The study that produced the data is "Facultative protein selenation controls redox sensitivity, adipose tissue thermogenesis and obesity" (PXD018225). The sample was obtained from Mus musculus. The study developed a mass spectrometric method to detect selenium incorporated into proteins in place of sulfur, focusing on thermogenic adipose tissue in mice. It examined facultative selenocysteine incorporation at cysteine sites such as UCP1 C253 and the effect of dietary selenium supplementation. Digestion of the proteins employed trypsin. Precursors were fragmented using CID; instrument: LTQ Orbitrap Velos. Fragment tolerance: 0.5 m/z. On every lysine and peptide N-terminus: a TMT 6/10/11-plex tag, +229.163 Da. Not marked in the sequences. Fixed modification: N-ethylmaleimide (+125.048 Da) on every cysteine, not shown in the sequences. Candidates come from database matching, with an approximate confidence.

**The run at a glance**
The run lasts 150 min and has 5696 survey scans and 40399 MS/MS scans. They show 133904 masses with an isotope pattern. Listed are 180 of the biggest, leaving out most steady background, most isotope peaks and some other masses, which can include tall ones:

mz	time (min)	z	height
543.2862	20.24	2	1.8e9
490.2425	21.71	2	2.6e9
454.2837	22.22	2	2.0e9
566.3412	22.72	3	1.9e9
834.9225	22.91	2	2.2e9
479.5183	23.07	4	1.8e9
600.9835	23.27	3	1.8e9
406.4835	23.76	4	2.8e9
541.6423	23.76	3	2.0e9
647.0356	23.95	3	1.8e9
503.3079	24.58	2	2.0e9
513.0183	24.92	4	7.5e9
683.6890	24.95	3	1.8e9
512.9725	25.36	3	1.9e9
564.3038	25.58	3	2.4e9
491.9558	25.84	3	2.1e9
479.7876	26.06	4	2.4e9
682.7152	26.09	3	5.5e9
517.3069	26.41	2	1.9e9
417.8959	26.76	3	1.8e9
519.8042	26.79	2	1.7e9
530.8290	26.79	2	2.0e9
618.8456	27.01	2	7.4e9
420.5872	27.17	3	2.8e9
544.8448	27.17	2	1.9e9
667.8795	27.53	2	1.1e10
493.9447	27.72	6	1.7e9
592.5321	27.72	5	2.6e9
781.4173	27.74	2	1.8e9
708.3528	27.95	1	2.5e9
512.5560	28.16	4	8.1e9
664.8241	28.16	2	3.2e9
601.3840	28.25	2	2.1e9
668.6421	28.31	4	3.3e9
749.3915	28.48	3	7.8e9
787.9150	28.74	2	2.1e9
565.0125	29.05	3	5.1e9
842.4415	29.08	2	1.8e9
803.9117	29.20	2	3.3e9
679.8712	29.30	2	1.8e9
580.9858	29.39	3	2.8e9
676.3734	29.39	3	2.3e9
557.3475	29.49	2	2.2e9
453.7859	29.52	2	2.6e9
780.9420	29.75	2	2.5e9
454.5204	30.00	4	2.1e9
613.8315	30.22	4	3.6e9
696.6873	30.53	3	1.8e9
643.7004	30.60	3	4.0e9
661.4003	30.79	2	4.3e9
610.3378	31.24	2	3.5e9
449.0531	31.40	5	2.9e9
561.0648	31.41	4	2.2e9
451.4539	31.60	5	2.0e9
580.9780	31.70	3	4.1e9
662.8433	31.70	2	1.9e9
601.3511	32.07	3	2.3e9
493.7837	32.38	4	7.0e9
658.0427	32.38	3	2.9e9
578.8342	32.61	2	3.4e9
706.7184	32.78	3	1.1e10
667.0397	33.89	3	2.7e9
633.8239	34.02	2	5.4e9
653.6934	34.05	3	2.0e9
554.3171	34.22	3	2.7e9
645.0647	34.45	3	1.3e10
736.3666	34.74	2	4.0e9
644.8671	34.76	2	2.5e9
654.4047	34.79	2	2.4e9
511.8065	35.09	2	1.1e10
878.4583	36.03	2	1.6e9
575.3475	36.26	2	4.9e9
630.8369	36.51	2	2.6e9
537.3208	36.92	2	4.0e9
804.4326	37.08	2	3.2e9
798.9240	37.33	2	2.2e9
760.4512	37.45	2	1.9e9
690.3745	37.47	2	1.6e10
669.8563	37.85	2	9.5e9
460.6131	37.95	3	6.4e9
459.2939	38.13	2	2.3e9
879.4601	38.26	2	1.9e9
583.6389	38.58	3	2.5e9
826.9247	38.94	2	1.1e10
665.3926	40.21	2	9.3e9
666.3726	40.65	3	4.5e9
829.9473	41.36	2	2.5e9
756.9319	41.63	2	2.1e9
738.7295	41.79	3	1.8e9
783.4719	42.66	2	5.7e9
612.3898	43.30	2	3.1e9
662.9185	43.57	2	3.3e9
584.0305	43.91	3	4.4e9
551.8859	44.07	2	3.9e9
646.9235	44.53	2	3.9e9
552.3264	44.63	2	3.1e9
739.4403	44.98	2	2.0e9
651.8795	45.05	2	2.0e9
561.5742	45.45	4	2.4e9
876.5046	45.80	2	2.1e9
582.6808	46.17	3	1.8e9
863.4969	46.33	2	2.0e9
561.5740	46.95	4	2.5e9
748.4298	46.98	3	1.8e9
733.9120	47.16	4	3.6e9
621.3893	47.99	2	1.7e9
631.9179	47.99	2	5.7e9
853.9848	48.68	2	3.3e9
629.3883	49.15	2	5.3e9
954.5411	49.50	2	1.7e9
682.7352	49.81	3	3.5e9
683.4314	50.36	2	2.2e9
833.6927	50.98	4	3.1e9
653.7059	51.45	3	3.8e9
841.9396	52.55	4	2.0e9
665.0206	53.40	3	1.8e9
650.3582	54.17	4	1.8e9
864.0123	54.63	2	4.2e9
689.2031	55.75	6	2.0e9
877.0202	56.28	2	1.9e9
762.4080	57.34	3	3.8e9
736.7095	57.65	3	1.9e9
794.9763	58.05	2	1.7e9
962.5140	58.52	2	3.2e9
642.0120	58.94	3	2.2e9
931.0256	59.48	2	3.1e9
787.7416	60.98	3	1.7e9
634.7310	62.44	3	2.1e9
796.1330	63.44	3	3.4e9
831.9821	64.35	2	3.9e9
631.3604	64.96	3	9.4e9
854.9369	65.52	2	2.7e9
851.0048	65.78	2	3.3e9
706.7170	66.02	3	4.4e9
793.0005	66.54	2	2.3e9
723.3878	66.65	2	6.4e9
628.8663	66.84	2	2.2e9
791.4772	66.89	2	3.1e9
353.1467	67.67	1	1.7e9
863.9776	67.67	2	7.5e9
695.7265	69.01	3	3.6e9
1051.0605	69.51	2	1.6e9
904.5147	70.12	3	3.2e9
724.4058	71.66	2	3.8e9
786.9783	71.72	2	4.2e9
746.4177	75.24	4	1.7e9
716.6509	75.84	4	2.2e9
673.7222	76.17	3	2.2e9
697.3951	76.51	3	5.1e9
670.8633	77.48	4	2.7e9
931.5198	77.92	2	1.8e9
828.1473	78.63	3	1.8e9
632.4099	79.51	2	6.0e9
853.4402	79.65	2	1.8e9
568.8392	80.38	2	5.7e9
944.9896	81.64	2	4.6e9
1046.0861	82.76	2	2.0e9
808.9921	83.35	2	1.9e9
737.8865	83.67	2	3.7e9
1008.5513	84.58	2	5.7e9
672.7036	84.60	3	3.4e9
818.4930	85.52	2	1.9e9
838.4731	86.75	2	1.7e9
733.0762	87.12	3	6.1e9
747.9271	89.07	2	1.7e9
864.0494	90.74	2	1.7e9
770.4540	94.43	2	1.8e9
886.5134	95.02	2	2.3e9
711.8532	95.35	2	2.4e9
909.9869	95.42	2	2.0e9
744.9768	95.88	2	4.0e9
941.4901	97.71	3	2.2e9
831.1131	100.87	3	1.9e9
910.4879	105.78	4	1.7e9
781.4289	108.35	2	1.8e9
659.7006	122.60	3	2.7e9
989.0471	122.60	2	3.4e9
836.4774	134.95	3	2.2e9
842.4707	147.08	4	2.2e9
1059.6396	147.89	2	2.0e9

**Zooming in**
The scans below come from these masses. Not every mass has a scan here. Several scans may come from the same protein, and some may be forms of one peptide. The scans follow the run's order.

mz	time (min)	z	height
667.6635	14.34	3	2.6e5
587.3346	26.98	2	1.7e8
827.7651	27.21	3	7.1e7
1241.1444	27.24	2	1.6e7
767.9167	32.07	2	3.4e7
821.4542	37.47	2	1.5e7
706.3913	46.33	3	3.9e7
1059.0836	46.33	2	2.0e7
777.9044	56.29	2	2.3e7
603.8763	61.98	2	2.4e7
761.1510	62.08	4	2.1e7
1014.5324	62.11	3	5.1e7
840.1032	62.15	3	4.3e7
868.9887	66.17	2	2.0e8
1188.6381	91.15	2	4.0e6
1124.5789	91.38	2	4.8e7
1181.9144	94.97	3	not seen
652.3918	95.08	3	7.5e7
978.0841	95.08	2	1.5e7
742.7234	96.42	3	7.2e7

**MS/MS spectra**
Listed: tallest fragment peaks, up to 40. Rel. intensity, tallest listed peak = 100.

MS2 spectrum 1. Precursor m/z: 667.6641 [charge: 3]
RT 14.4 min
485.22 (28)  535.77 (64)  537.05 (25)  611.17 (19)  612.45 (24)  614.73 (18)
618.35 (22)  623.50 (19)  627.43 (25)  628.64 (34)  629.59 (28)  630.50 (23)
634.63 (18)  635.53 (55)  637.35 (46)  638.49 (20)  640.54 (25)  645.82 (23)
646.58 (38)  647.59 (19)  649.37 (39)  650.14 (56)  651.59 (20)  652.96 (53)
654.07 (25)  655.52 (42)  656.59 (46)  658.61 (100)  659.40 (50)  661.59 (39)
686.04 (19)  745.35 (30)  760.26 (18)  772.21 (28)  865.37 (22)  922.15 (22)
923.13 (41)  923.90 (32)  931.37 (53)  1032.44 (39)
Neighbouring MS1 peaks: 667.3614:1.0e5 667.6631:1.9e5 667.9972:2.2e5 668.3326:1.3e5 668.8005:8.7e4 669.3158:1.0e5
Assignment: CASEGETPSASGAARPR (highly likely)
From: Beta-1,3-galactosyltransferase 6 (B3galt6, Q91Z92)
Annotation: 535.77: y11++; 635.53: b10-H2O++; 931.37: b6; 1032.44: b7; 628.64: y13++; 745.35: b4; 485.22: y10++; 627.43: y6; 865.37: b15++

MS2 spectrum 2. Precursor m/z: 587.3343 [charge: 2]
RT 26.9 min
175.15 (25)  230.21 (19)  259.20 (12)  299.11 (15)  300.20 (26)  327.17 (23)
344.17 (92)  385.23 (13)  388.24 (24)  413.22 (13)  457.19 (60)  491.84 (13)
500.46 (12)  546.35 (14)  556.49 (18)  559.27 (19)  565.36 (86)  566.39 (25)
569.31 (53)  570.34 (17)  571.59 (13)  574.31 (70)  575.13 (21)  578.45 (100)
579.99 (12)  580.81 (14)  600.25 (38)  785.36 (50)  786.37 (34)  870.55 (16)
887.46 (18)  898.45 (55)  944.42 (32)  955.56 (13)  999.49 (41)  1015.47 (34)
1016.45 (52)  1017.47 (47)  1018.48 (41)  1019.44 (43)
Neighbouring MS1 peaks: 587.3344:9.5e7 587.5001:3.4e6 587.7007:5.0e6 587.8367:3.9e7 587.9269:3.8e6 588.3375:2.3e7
Assignment: GTWPNITR (almost certain)
From: Putative mitochondrial transporter UCP3 (Ucp3, P56501)
Annotation: 578.45: precursor-H2O++; 574.31: b3; 898.45: b6; 785.36: b5; 999.49: b7; 600.25: y5; 786.37: y6; 175.15: y1; 388.24: b2; 575.13: b3 iso1; 887.46: y7; 546.35: a3; 259.20: a1

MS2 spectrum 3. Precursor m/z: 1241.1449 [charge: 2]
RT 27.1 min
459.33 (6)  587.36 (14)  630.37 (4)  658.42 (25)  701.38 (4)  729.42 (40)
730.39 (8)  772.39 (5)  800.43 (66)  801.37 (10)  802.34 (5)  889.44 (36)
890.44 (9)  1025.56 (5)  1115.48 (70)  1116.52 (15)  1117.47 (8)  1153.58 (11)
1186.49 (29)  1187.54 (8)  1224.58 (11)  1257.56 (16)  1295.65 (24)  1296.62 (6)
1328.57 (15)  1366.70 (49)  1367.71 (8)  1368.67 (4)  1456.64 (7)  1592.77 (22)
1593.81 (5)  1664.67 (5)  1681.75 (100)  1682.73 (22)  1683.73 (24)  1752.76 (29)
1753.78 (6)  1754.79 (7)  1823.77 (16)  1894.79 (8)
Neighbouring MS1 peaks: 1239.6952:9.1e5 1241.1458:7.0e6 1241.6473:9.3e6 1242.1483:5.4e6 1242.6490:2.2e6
Assignment: TQQAAAPQQAAAPEPTSAFNPR (almost certain)
From: E3 ubiquitin-protein ligase RNF213 (Rnf213, E9Q555)
Annotation: 1681.75: y16; 1115.48: y10; 800.43: b6; 1366.70: b12; 729.42: b5; 889.44: y8; 1752.76: y17; 1186.49: y11; 658.42: b4; 1295.65: b11; 1592.77: b14; 1682.73: y16 iso1; 1823.77: y18; 1257.56: y12; 1116.52: y10 iso1; 1328.57: y13; 587.36: b3; 1153.58: b9; 1224.58: b10; 801.37: b6 iso1; 890.44: y8 iso1; 730.39: b5 iso1; 1187.54: y11 iso1; 1894.79: y19; 1367.71: b12 iso1; 1456.64: y14; 1753.78: y17 iso1; 1296.62: b11 iso1; 459.33: b2; 1025.56: b8; 1593.81: b14 iso1; 1664.67: y16-NH3; 772.39: a6; 630.37: a4; 701.38: a5

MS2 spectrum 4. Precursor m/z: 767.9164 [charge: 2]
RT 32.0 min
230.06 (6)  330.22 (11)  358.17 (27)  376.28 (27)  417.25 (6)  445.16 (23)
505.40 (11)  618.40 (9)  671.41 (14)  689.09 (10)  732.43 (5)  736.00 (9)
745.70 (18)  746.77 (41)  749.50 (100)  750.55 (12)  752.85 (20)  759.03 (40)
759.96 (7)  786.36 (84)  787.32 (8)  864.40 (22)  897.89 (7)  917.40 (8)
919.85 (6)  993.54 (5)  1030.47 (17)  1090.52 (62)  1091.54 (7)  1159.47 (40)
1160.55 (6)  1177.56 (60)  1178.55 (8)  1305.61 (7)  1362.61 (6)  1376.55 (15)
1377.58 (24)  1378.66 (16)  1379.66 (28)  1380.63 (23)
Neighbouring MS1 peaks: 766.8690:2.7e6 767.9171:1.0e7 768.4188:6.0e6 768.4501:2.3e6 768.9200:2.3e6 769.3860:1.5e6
Assignment: QSPEDMLEK (almost certain)
From: Beta-1,3-galactosyltransferase 6 (B3galt6, Q91Z92)
Annotation: 749.50: y4; 786.36: b5; 1090.52: y7; 1177.56: y8; 759.03: precursor-H2O++; 1159.47: b8; 376.28: y1; 358.17: b1; 445.16: b2; 864.40: y5; 1030.47: b7; 671.41: b4; 750.55: y4 iso1; 505.40: y2; 330.22: a1; 618.40: y3; 787.32: b5 iso1; 1178.55: y8 iso1; 917.40: b6; 1091.54: y7 iso1; 417.25: a2; 732.43: y4-NH3; 993.54: y6

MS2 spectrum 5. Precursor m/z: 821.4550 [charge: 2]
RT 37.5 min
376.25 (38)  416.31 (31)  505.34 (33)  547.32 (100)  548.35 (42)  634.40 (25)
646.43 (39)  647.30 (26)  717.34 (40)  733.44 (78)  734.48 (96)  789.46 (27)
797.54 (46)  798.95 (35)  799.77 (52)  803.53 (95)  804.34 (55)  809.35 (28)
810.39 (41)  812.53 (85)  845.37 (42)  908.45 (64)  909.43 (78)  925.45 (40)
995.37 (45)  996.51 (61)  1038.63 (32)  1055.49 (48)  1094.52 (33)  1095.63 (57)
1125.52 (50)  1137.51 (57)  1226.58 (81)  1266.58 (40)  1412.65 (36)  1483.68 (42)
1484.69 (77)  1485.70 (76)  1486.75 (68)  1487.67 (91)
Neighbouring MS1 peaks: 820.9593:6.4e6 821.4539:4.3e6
Assignment: WTSLQYEEK (almost certain)
From: E3 ubiquitin-protein ligase RNF213 (Rnf213, E9Q555)
Annotation: 812.53: precursor-H2O++; 1226.58: y8; 1137.51: b7; 1125.52: y7; 797.54: y4; 845.37: b5; 925.45: y5; 717.34: b4; 1266.58: b8; 376.25: y1; 505.34: y2; 1038.63: y6; 416.31: b1; 634.40: y3

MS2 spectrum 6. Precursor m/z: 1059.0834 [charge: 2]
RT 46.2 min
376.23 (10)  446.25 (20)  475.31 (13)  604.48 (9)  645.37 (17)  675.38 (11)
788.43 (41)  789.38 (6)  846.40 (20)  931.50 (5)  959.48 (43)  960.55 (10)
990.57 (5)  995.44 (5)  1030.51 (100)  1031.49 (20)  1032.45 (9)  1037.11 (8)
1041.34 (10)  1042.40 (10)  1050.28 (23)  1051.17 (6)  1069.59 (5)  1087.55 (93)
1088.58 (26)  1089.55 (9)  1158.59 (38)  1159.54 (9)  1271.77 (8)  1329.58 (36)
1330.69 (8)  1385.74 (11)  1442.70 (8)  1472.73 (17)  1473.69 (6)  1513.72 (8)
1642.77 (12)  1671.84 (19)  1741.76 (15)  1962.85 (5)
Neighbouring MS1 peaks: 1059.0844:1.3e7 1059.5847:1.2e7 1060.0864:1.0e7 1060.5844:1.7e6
Assignment: TDAQSNLAPSDLAEVK (almost certain)
From: E3 ubiquitin-protein ligase RNF213 (Rnf213, E9Q555)
Annotation: 1030.51: b8; 1087.55: y8; 959.48: b7; 788.43: y5; 1158.59: y9; 1329.58: b11; 1088.58: y8 iso1; 1050.28: precursor-H2O++; 446.25: b2; 1031.49: b8 iso1; 846.40: b6; 1671.84: y14; 1472.73: y12; 645.37: b4; 1741.76: b15; 475.31: y2; 1642.77: b14; 675.38: y4; 1385.74: y11; 376.23: y1; 960.55: b7 iso1; 1159.54: y9 iso1; 604.48: y3; 1271.77: y10; 1330.69: b11 iso1; 1442.70: b12; 1513.72: b13; 789.38: y5 iso1; 1473.69: y12 iso1; 931.50: a7; 1069.59: y8-H2O; 990.57: y7

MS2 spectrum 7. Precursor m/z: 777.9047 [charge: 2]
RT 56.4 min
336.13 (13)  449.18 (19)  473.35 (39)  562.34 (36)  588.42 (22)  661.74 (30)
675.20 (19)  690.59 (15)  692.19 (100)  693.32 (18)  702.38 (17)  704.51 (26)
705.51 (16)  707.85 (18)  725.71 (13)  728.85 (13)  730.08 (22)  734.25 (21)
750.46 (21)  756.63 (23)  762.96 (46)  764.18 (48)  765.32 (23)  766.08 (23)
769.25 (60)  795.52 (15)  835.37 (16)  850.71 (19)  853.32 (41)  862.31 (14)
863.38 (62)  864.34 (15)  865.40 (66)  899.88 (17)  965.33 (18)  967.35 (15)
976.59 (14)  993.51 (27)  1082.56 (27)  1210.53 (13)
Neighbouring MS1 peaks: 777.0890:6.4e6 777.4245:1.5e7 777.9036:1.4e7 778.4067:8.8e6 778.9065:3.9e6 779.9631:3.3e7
Assignment: DAYNAVPFSWR (almost certain)
From: E3 ubiquitin-protein ligase RNF213 (Rnf213, E9Q555)
Annotation: 692.19: y5; 863.38: b6; 764.18: b5; 765.32: b5 iso1; 675.20: b4-H2O or y5-NH3; 835.37: a6; 864.34: b6 iso1; 976.59: y8; 862.31: y7; 1210.53: y10

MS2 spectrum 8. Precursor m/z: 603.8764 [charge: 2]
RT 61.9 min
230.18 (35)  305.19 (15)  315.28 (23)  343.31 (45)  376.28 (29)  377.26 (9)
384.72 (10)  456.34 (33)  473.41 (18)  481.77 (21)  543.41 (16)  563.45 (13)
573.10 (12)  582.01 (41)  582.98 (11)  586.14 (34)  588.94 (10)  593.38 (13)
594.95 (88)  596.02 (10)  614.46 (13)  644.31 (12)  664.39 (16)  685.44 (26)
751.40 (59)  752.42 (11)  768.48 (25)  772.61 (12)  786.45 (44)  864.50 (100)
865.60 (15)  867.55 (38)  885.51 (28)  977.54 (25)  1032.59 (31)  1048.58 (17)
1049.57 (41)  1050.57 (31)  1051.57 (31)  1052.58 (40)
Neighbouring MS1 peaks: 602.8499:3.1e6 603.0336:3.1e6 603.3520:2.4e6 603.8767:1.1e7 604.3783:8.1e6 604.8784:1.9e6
Assignment: LLSAATVFR (almost certain)
From: E3 ubiquitin-protein ligase RNF213 (Rnf213, E9Q555)
Annotation: 864.50: y8; 594.95: precursor-H2O++; 751.40: y7; 343.31: b1; 786.45: b6; 867.55: b7-H2O; 456.34: b2; 1032.59: b8; 376.28: y7++; 885.51: b7; 685.44: b5; 768.48: b6-H2O; 315.28: a1; 664.39: y6; 543.41: b3; 305.19: y2-NH3; 865.60: y8 iso1; 614.46: b4; 593.38: y5; 752.42: y7 iso1

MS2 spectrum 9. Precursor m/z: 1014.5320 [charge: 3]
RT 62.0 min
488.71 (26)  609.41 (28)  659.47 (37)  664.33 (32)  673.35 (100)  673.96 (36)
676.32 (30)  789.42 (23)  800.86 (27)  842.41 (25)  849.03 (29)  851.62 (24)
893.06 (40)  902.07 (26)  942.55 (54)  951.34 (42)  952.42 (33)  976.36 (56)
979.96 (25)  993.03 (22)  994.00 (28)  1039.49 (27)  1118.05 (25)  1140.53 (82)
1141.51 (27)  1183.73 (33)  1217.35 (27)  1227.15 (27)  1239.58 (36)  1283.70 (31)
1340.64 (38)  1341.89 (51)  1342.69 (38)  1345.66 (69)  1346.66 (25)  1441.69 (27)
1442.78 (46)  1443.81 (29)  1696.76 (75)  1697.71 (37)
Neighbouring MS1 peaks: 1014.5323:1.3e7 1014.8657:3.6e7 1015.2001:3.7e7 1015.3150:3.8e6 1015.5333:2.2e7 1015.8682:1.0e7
Assignment: EMKEPGSQPGTTTVTSYLSMVPSR (almost certain)
From: Cd155 (Pvr, Q91WP1)
Annotation: 673.35: b8++; 1140.53: y10; 1696.76: y16; 1345.66: b8; 942.55: b14-H2O++; 1341.89: y23++ or b21++; 1442.78: b9; 951.34: b14++; 893.06: b13-H2O++; 1340.64: y12; 1697.71: y16 iso1; 1239.58: y11; 1183.73: b18++; 952.42: y8; 1283.70: b20-H2O++; 676.32: y6; 1443.81: b9 iso1; 849.03: y16++; 609.41: b7++; 1039.49: y9; 1227.15: b19++; 1141.51: y10 iso1; 800.86: b11++ or y15++; 1441.69: y13; 488.71: b4++; 902.07: b13++; 842.41: b12-H2O++; 1346.66: b8 iso1; 1118.05: b17-H2O++; 851.62: b12++ or y22+++; 789.42: y7; 993.03: b15-H2O++

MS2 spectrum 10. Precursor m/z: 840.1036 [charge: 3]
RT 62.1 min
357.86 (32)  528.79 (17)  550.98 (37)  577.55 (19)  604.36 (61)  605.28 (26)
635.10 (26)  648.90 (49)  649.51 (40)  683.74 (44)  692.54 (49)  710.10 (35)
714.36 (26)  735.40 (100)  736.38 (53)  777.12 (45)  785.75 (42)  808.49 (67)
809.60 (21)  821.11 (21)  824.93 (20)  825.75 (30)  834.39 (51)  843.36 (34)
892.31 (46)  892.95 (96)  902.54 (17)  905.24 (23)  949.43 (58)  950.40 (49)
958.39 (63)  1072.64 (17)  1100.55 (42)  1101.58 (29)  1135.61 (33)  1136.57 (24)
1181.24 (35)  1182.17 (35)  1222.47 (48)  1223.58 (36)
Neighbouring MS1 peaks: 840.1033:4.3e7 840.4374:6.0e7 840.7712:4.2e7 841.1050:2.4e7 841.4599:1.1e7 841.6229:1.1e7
Assignment: NRVDTSPTPVSWDVMCK (almost certain)
From: NADH dehydrogenase [ubiquinone] 1 beta subcomplex subunit 8, mitochondrial (Ndufb8, Q9D6J5)
Annotation: 735.40: y3; 892.95: b14++; 958.39: b15++; 604.36: y2; 949.43: y5; 736.38: y3 iso1; 834.39: y4; 648.90: b10++; 692.54: b11++; 1222.47: y7; 785.75: b12++; 1100.55: b8; 550.98: b8++; 1223.58: y7 iso1; 710.10: y9++; 1135.61: y6; 357.86: b4++; 1101.58: b8 iso1; 714.36: b4; 605.28: y2 iso1; 1136.57: y6 iso1; 902.54: b6

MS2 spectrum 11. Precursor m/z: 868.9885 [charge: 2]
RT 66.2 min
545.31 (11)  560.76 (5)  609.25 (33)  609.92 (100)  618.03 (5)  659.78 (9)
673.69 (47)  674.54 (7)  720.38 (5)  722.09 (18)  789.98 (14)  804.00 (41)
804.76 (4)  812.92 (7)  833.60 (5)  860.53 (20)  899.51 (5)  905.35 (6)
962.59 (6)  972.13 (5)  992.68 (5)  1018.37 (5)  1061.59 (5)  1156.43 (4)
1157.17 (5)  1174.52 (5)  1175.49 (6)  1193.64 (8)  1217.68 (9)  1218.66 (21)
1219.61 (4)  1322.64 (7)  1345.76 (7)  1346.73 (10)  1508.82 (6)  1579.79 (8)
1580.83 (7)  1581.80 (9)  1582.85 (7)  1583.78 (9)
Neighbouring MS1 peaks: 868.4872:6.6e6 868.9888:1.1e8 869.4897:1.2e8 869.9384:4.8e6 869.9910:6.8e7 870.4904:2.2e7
Assignment: WELSKDQPYL (almost certain)
From: NADH dehydrogenase [ubiquinone] 1 alpha subcomplex subunit 7 (Ndufa7, Q9Z1P6)
Annotation: 673.69: b7++; 609.25: b6++; 722.09: b8++; 545.31: b2; 1217.68: b6; 1345.76: b7; 992.68: y6; 1174.52: y8-H2O; 1061.59: y7-H2O

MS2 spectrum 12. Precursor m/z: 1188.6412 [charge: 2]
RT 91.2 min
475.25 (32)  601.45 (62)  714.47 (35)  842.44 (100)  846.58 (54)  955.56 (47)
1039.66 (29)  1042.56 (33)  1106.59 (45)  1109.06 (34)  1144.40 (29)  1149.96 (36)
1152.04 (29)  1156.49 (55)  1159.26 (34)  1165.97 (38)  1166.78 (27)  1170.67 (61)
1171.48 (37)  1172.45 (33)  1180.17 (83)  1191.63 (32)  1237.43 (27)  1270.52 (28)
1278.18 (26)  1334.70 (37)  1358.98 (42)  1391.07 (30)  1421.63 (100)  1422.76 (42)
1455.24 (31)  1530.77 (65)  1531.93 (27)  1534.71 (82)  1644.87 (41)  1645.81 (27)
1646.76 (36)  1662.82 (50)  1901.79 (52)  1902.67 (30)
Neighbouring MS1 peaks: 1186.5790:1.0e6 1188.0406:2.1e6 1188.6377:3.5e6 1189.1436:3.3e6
Assignment: ENQLQLSCFINQEVK (almost certain)
From: Ubiquitin carboxyl-terminal hydrolase 14 (Usp14, Q9JMA1)
Annotation: 842.44: b5; 1421.63: y9; 1534.71: y10; 1530.77: b10; 601.45: b3; 846.58: y5; 1901.79: b13; 1662.82: y11; 955.56: b6; 1106.59: y7; 1422.76: y9 iso1; 1644.87: b11; 1334.70: y8; 714.47: b4; 1042.56: b7; 475.25: y2; 1902.67: b13 iso1; 1270.52: b8; 1645.81: b11 iso1; 1531.93: b10 iso1

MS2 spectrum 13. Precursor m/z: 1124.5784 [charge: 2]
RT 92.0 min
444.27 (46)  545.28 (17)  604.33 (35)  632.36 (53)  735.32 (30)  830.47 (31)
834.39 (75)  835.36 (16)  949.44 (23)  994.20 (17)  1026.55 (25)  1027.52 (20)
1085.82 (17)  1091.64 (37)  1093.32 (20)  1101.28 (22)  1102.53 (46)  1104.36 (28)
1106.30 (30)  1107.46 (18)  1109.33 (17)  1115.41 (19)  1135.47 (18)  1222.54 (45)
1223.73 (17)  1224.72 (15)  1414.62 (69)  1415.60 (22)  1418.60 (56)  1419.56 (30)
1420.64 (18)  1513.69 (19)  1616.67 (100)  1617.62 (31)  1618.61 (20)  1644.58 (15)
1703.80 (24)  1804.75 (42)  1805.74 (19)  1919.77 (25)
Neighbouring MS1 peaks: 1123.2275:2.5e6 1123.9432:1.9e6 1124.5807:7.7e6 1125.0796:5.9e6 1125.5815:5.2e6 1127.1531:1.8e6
Relative to scan 10, this peptide measures about 270.15 Da lighter. Recurring here: that scan's y2, y3, y4, y5, y6 and y7. Shifted by that mass: that scan's b4 to 444.27 (b2 here), b6 to 632.36 (b4 here), b8 to 830.47 (b6 here).
Assignment: VDTSPTPVSWDVMCK (almost certain)
From: NADH dehydrogenase [ubiquinone] 1 beta subcomplex subunit 8, mitochondrial (Ndufb8, Q9D6J5)
Annotation: 1616.67: y11; 834.39: y4; 1414.62: b11; 1418.60: y9; 632.36: b4; 444.27: b2; 1222.54: y7; 1804.75: y13; 604.33: y2; 830.47: b6; 1617.62: y11 iso1; 1419.56: y9 iso1; 735.32: y3; 1026.55: b8; 1919.77: y14; 1703.80: y12; 949.44: y5; 1415.60: b11 iso1; 1027.52: b8 iso1; 1115.41: precursor-H2O++; 1513.69: b12; 1805.74: y13 iso1; 1135.47: y6; 1223.73: y7 iso1; 545.28: b3; 835.36: y4 iso1

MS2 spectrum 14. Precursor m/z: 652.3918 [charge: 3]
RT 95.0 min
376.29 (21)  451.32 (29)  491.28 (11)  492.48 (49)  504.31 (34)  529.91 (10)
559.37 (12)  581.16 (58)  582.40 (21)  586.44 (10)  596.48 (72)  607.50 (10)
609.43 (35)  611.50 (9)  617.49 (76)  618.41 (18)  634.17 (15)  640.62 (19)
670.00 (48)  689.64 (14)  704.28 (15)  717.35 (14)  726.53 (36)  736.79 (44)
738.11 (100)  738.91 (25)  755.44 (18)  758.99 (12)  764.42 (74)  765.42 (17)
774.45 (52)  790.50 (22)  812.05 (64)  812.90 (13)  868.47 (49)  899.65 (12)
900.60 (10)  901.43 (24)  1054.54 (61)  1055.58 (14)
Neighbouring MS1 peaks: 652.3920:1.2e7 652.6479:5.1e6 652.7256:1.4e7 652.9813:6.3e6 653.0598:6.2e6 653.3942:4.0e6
Assignment: ETVPVLWHFLQK (almost certain)
From: E3 ubiquitin-protein ligase RNF213 (Rnf213, E9Q555)
Annotation: 617.49: y3; 764.42: y4; 596.48: b8++; 1054.54: b7; 868.47: b6; 670.00: b9++; 726.53: b10++; 504.31: y2; 451.32: y5++; 901.43: y5; 376.29: y1; 755.44: b5; 618.41: y3 iso1; 765.42: y4 iso1; 1055.58: b7 iso1; 717.35: b10-H2O++; 559.37: b3

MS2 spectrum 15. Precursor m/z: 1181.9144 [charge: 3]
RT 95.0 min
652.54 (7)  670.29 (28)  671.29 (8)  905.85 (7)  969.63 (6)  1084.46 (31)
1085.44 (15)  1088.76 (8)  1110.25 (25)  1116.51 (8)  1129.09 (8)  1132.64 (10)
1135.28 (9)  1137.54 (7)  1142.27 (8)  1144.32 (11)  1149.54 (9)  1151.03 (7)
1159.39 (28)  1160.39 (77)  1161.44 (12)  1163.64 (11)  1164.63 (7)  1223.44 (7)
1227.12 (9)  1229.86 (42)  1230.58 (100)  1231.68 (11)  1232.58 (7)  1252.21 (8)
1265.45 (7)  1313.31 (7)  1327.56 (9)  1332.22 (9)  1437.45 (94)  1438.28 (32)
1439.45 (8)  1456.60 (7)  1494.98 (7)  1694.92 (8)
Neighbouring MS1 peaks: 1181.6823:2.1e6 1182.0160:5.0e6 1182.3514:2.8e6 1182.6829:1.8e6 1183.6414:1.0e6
Assignment: SHTDPAMDPVEFCSEAFQRPYQYLK as its M+1 isotope (highly likely)
From: E3 ubiquitin-protein ligase RNF213 (Rnf213, E9Q555)
Annotation: 1230.58: y17++; 1437.45: y21++; 1084.46: b8; 670.29: b4; 1110.25: b17++; 1085.44: b8 iso1; 1163.64: b9-H2O; 1252.21: b19++; 671.29: b4 iso1; 652.54: y3; 1164.63: b9-H2O iso1; 1494.98: y22++; 969.63: b7

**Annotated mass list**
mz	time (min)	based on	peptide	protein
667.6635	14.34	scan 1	CASEGETPSASGAARPR	B3galt6
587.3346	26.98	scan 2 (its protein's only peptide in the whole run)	GTWPNITR	Ucp3 (rests on one peptide)
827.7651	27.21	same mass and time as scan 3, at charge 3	TQQAAAPQQAAAPEPTSAFNPR	Rnf213
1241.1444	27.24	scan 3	TQQAAAPQQAAAPEPTSAFNPR	Rnf213
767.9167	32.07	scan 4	QSPEDMLEK	B3galt6
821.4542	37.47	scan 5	WTSLQYEEK	Rnf213
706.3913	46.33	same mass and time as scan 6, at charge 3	TDAQSNLAPSDLAEVK	Rnf213
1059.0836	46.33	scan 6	TDAQSNLAPSDLAEVK	Rnf213
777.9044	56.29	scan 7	DAYNAVPFSWR	Rnf213
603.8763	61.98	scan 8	LLSAATVFR	Rnf213
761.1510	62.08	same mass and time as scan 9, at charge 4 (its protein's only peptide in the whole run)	EMKEPGSQPGTTTVTSYLSMVPSR	Pvr (rests on one peptide)
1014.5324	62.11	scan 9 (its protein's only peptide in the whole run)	EMKEPGSQPGTTTVTSYLSMVPSR	Pvr (rests on one peptide)
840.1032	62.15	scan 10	NRVDTSPTPVSWDVMCK	Ndufb8
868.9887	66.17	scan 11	WELSKDQPYL	Ndufa7
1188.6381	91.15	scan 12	ENQLQLSCFINQEVK	Usp14
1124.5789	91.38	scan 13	VDTSPTPVSWDVMCK	Ndufb8
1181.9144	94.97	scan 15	SHTDPAMDPVEFCSEAFQRPYQYLK as its M+1 isotope	Rnf213
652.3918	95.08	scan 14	ETVPVLWHFLQK	Rnf213
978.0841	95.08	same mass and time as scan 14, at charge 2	ETVPVLWHFLQK	Rnf213
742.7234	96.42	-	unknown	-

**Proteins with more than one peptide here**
- Scans 1 and 4: 2 peptides of Beta-1,3-galactosyltransferase 6 (B3galt6, Q91Z92). These scans cover residues 32-48 and 277-285 of its 325 residues.
- Scans 3, 5, 6, 7, 8, 14 and 15: 7 peptides of E3 ubiquitin-protein ligase RNF213 (Rnf213, E9Q555). These scans cover residues 176-191, 324-345, 548-556, 1935-1943, 2109-2133, 3650-3660 and 4706-4717 of its 5148 residues.
- Scans 10 and 13: 2 peptides of NADH dehydrogenase [ubiquinone] 1 beta subcomplex subunit 8, mitochondrial (Ndufb8, Q9D6J5). These scans cover residues 115-131 of its 186 residues.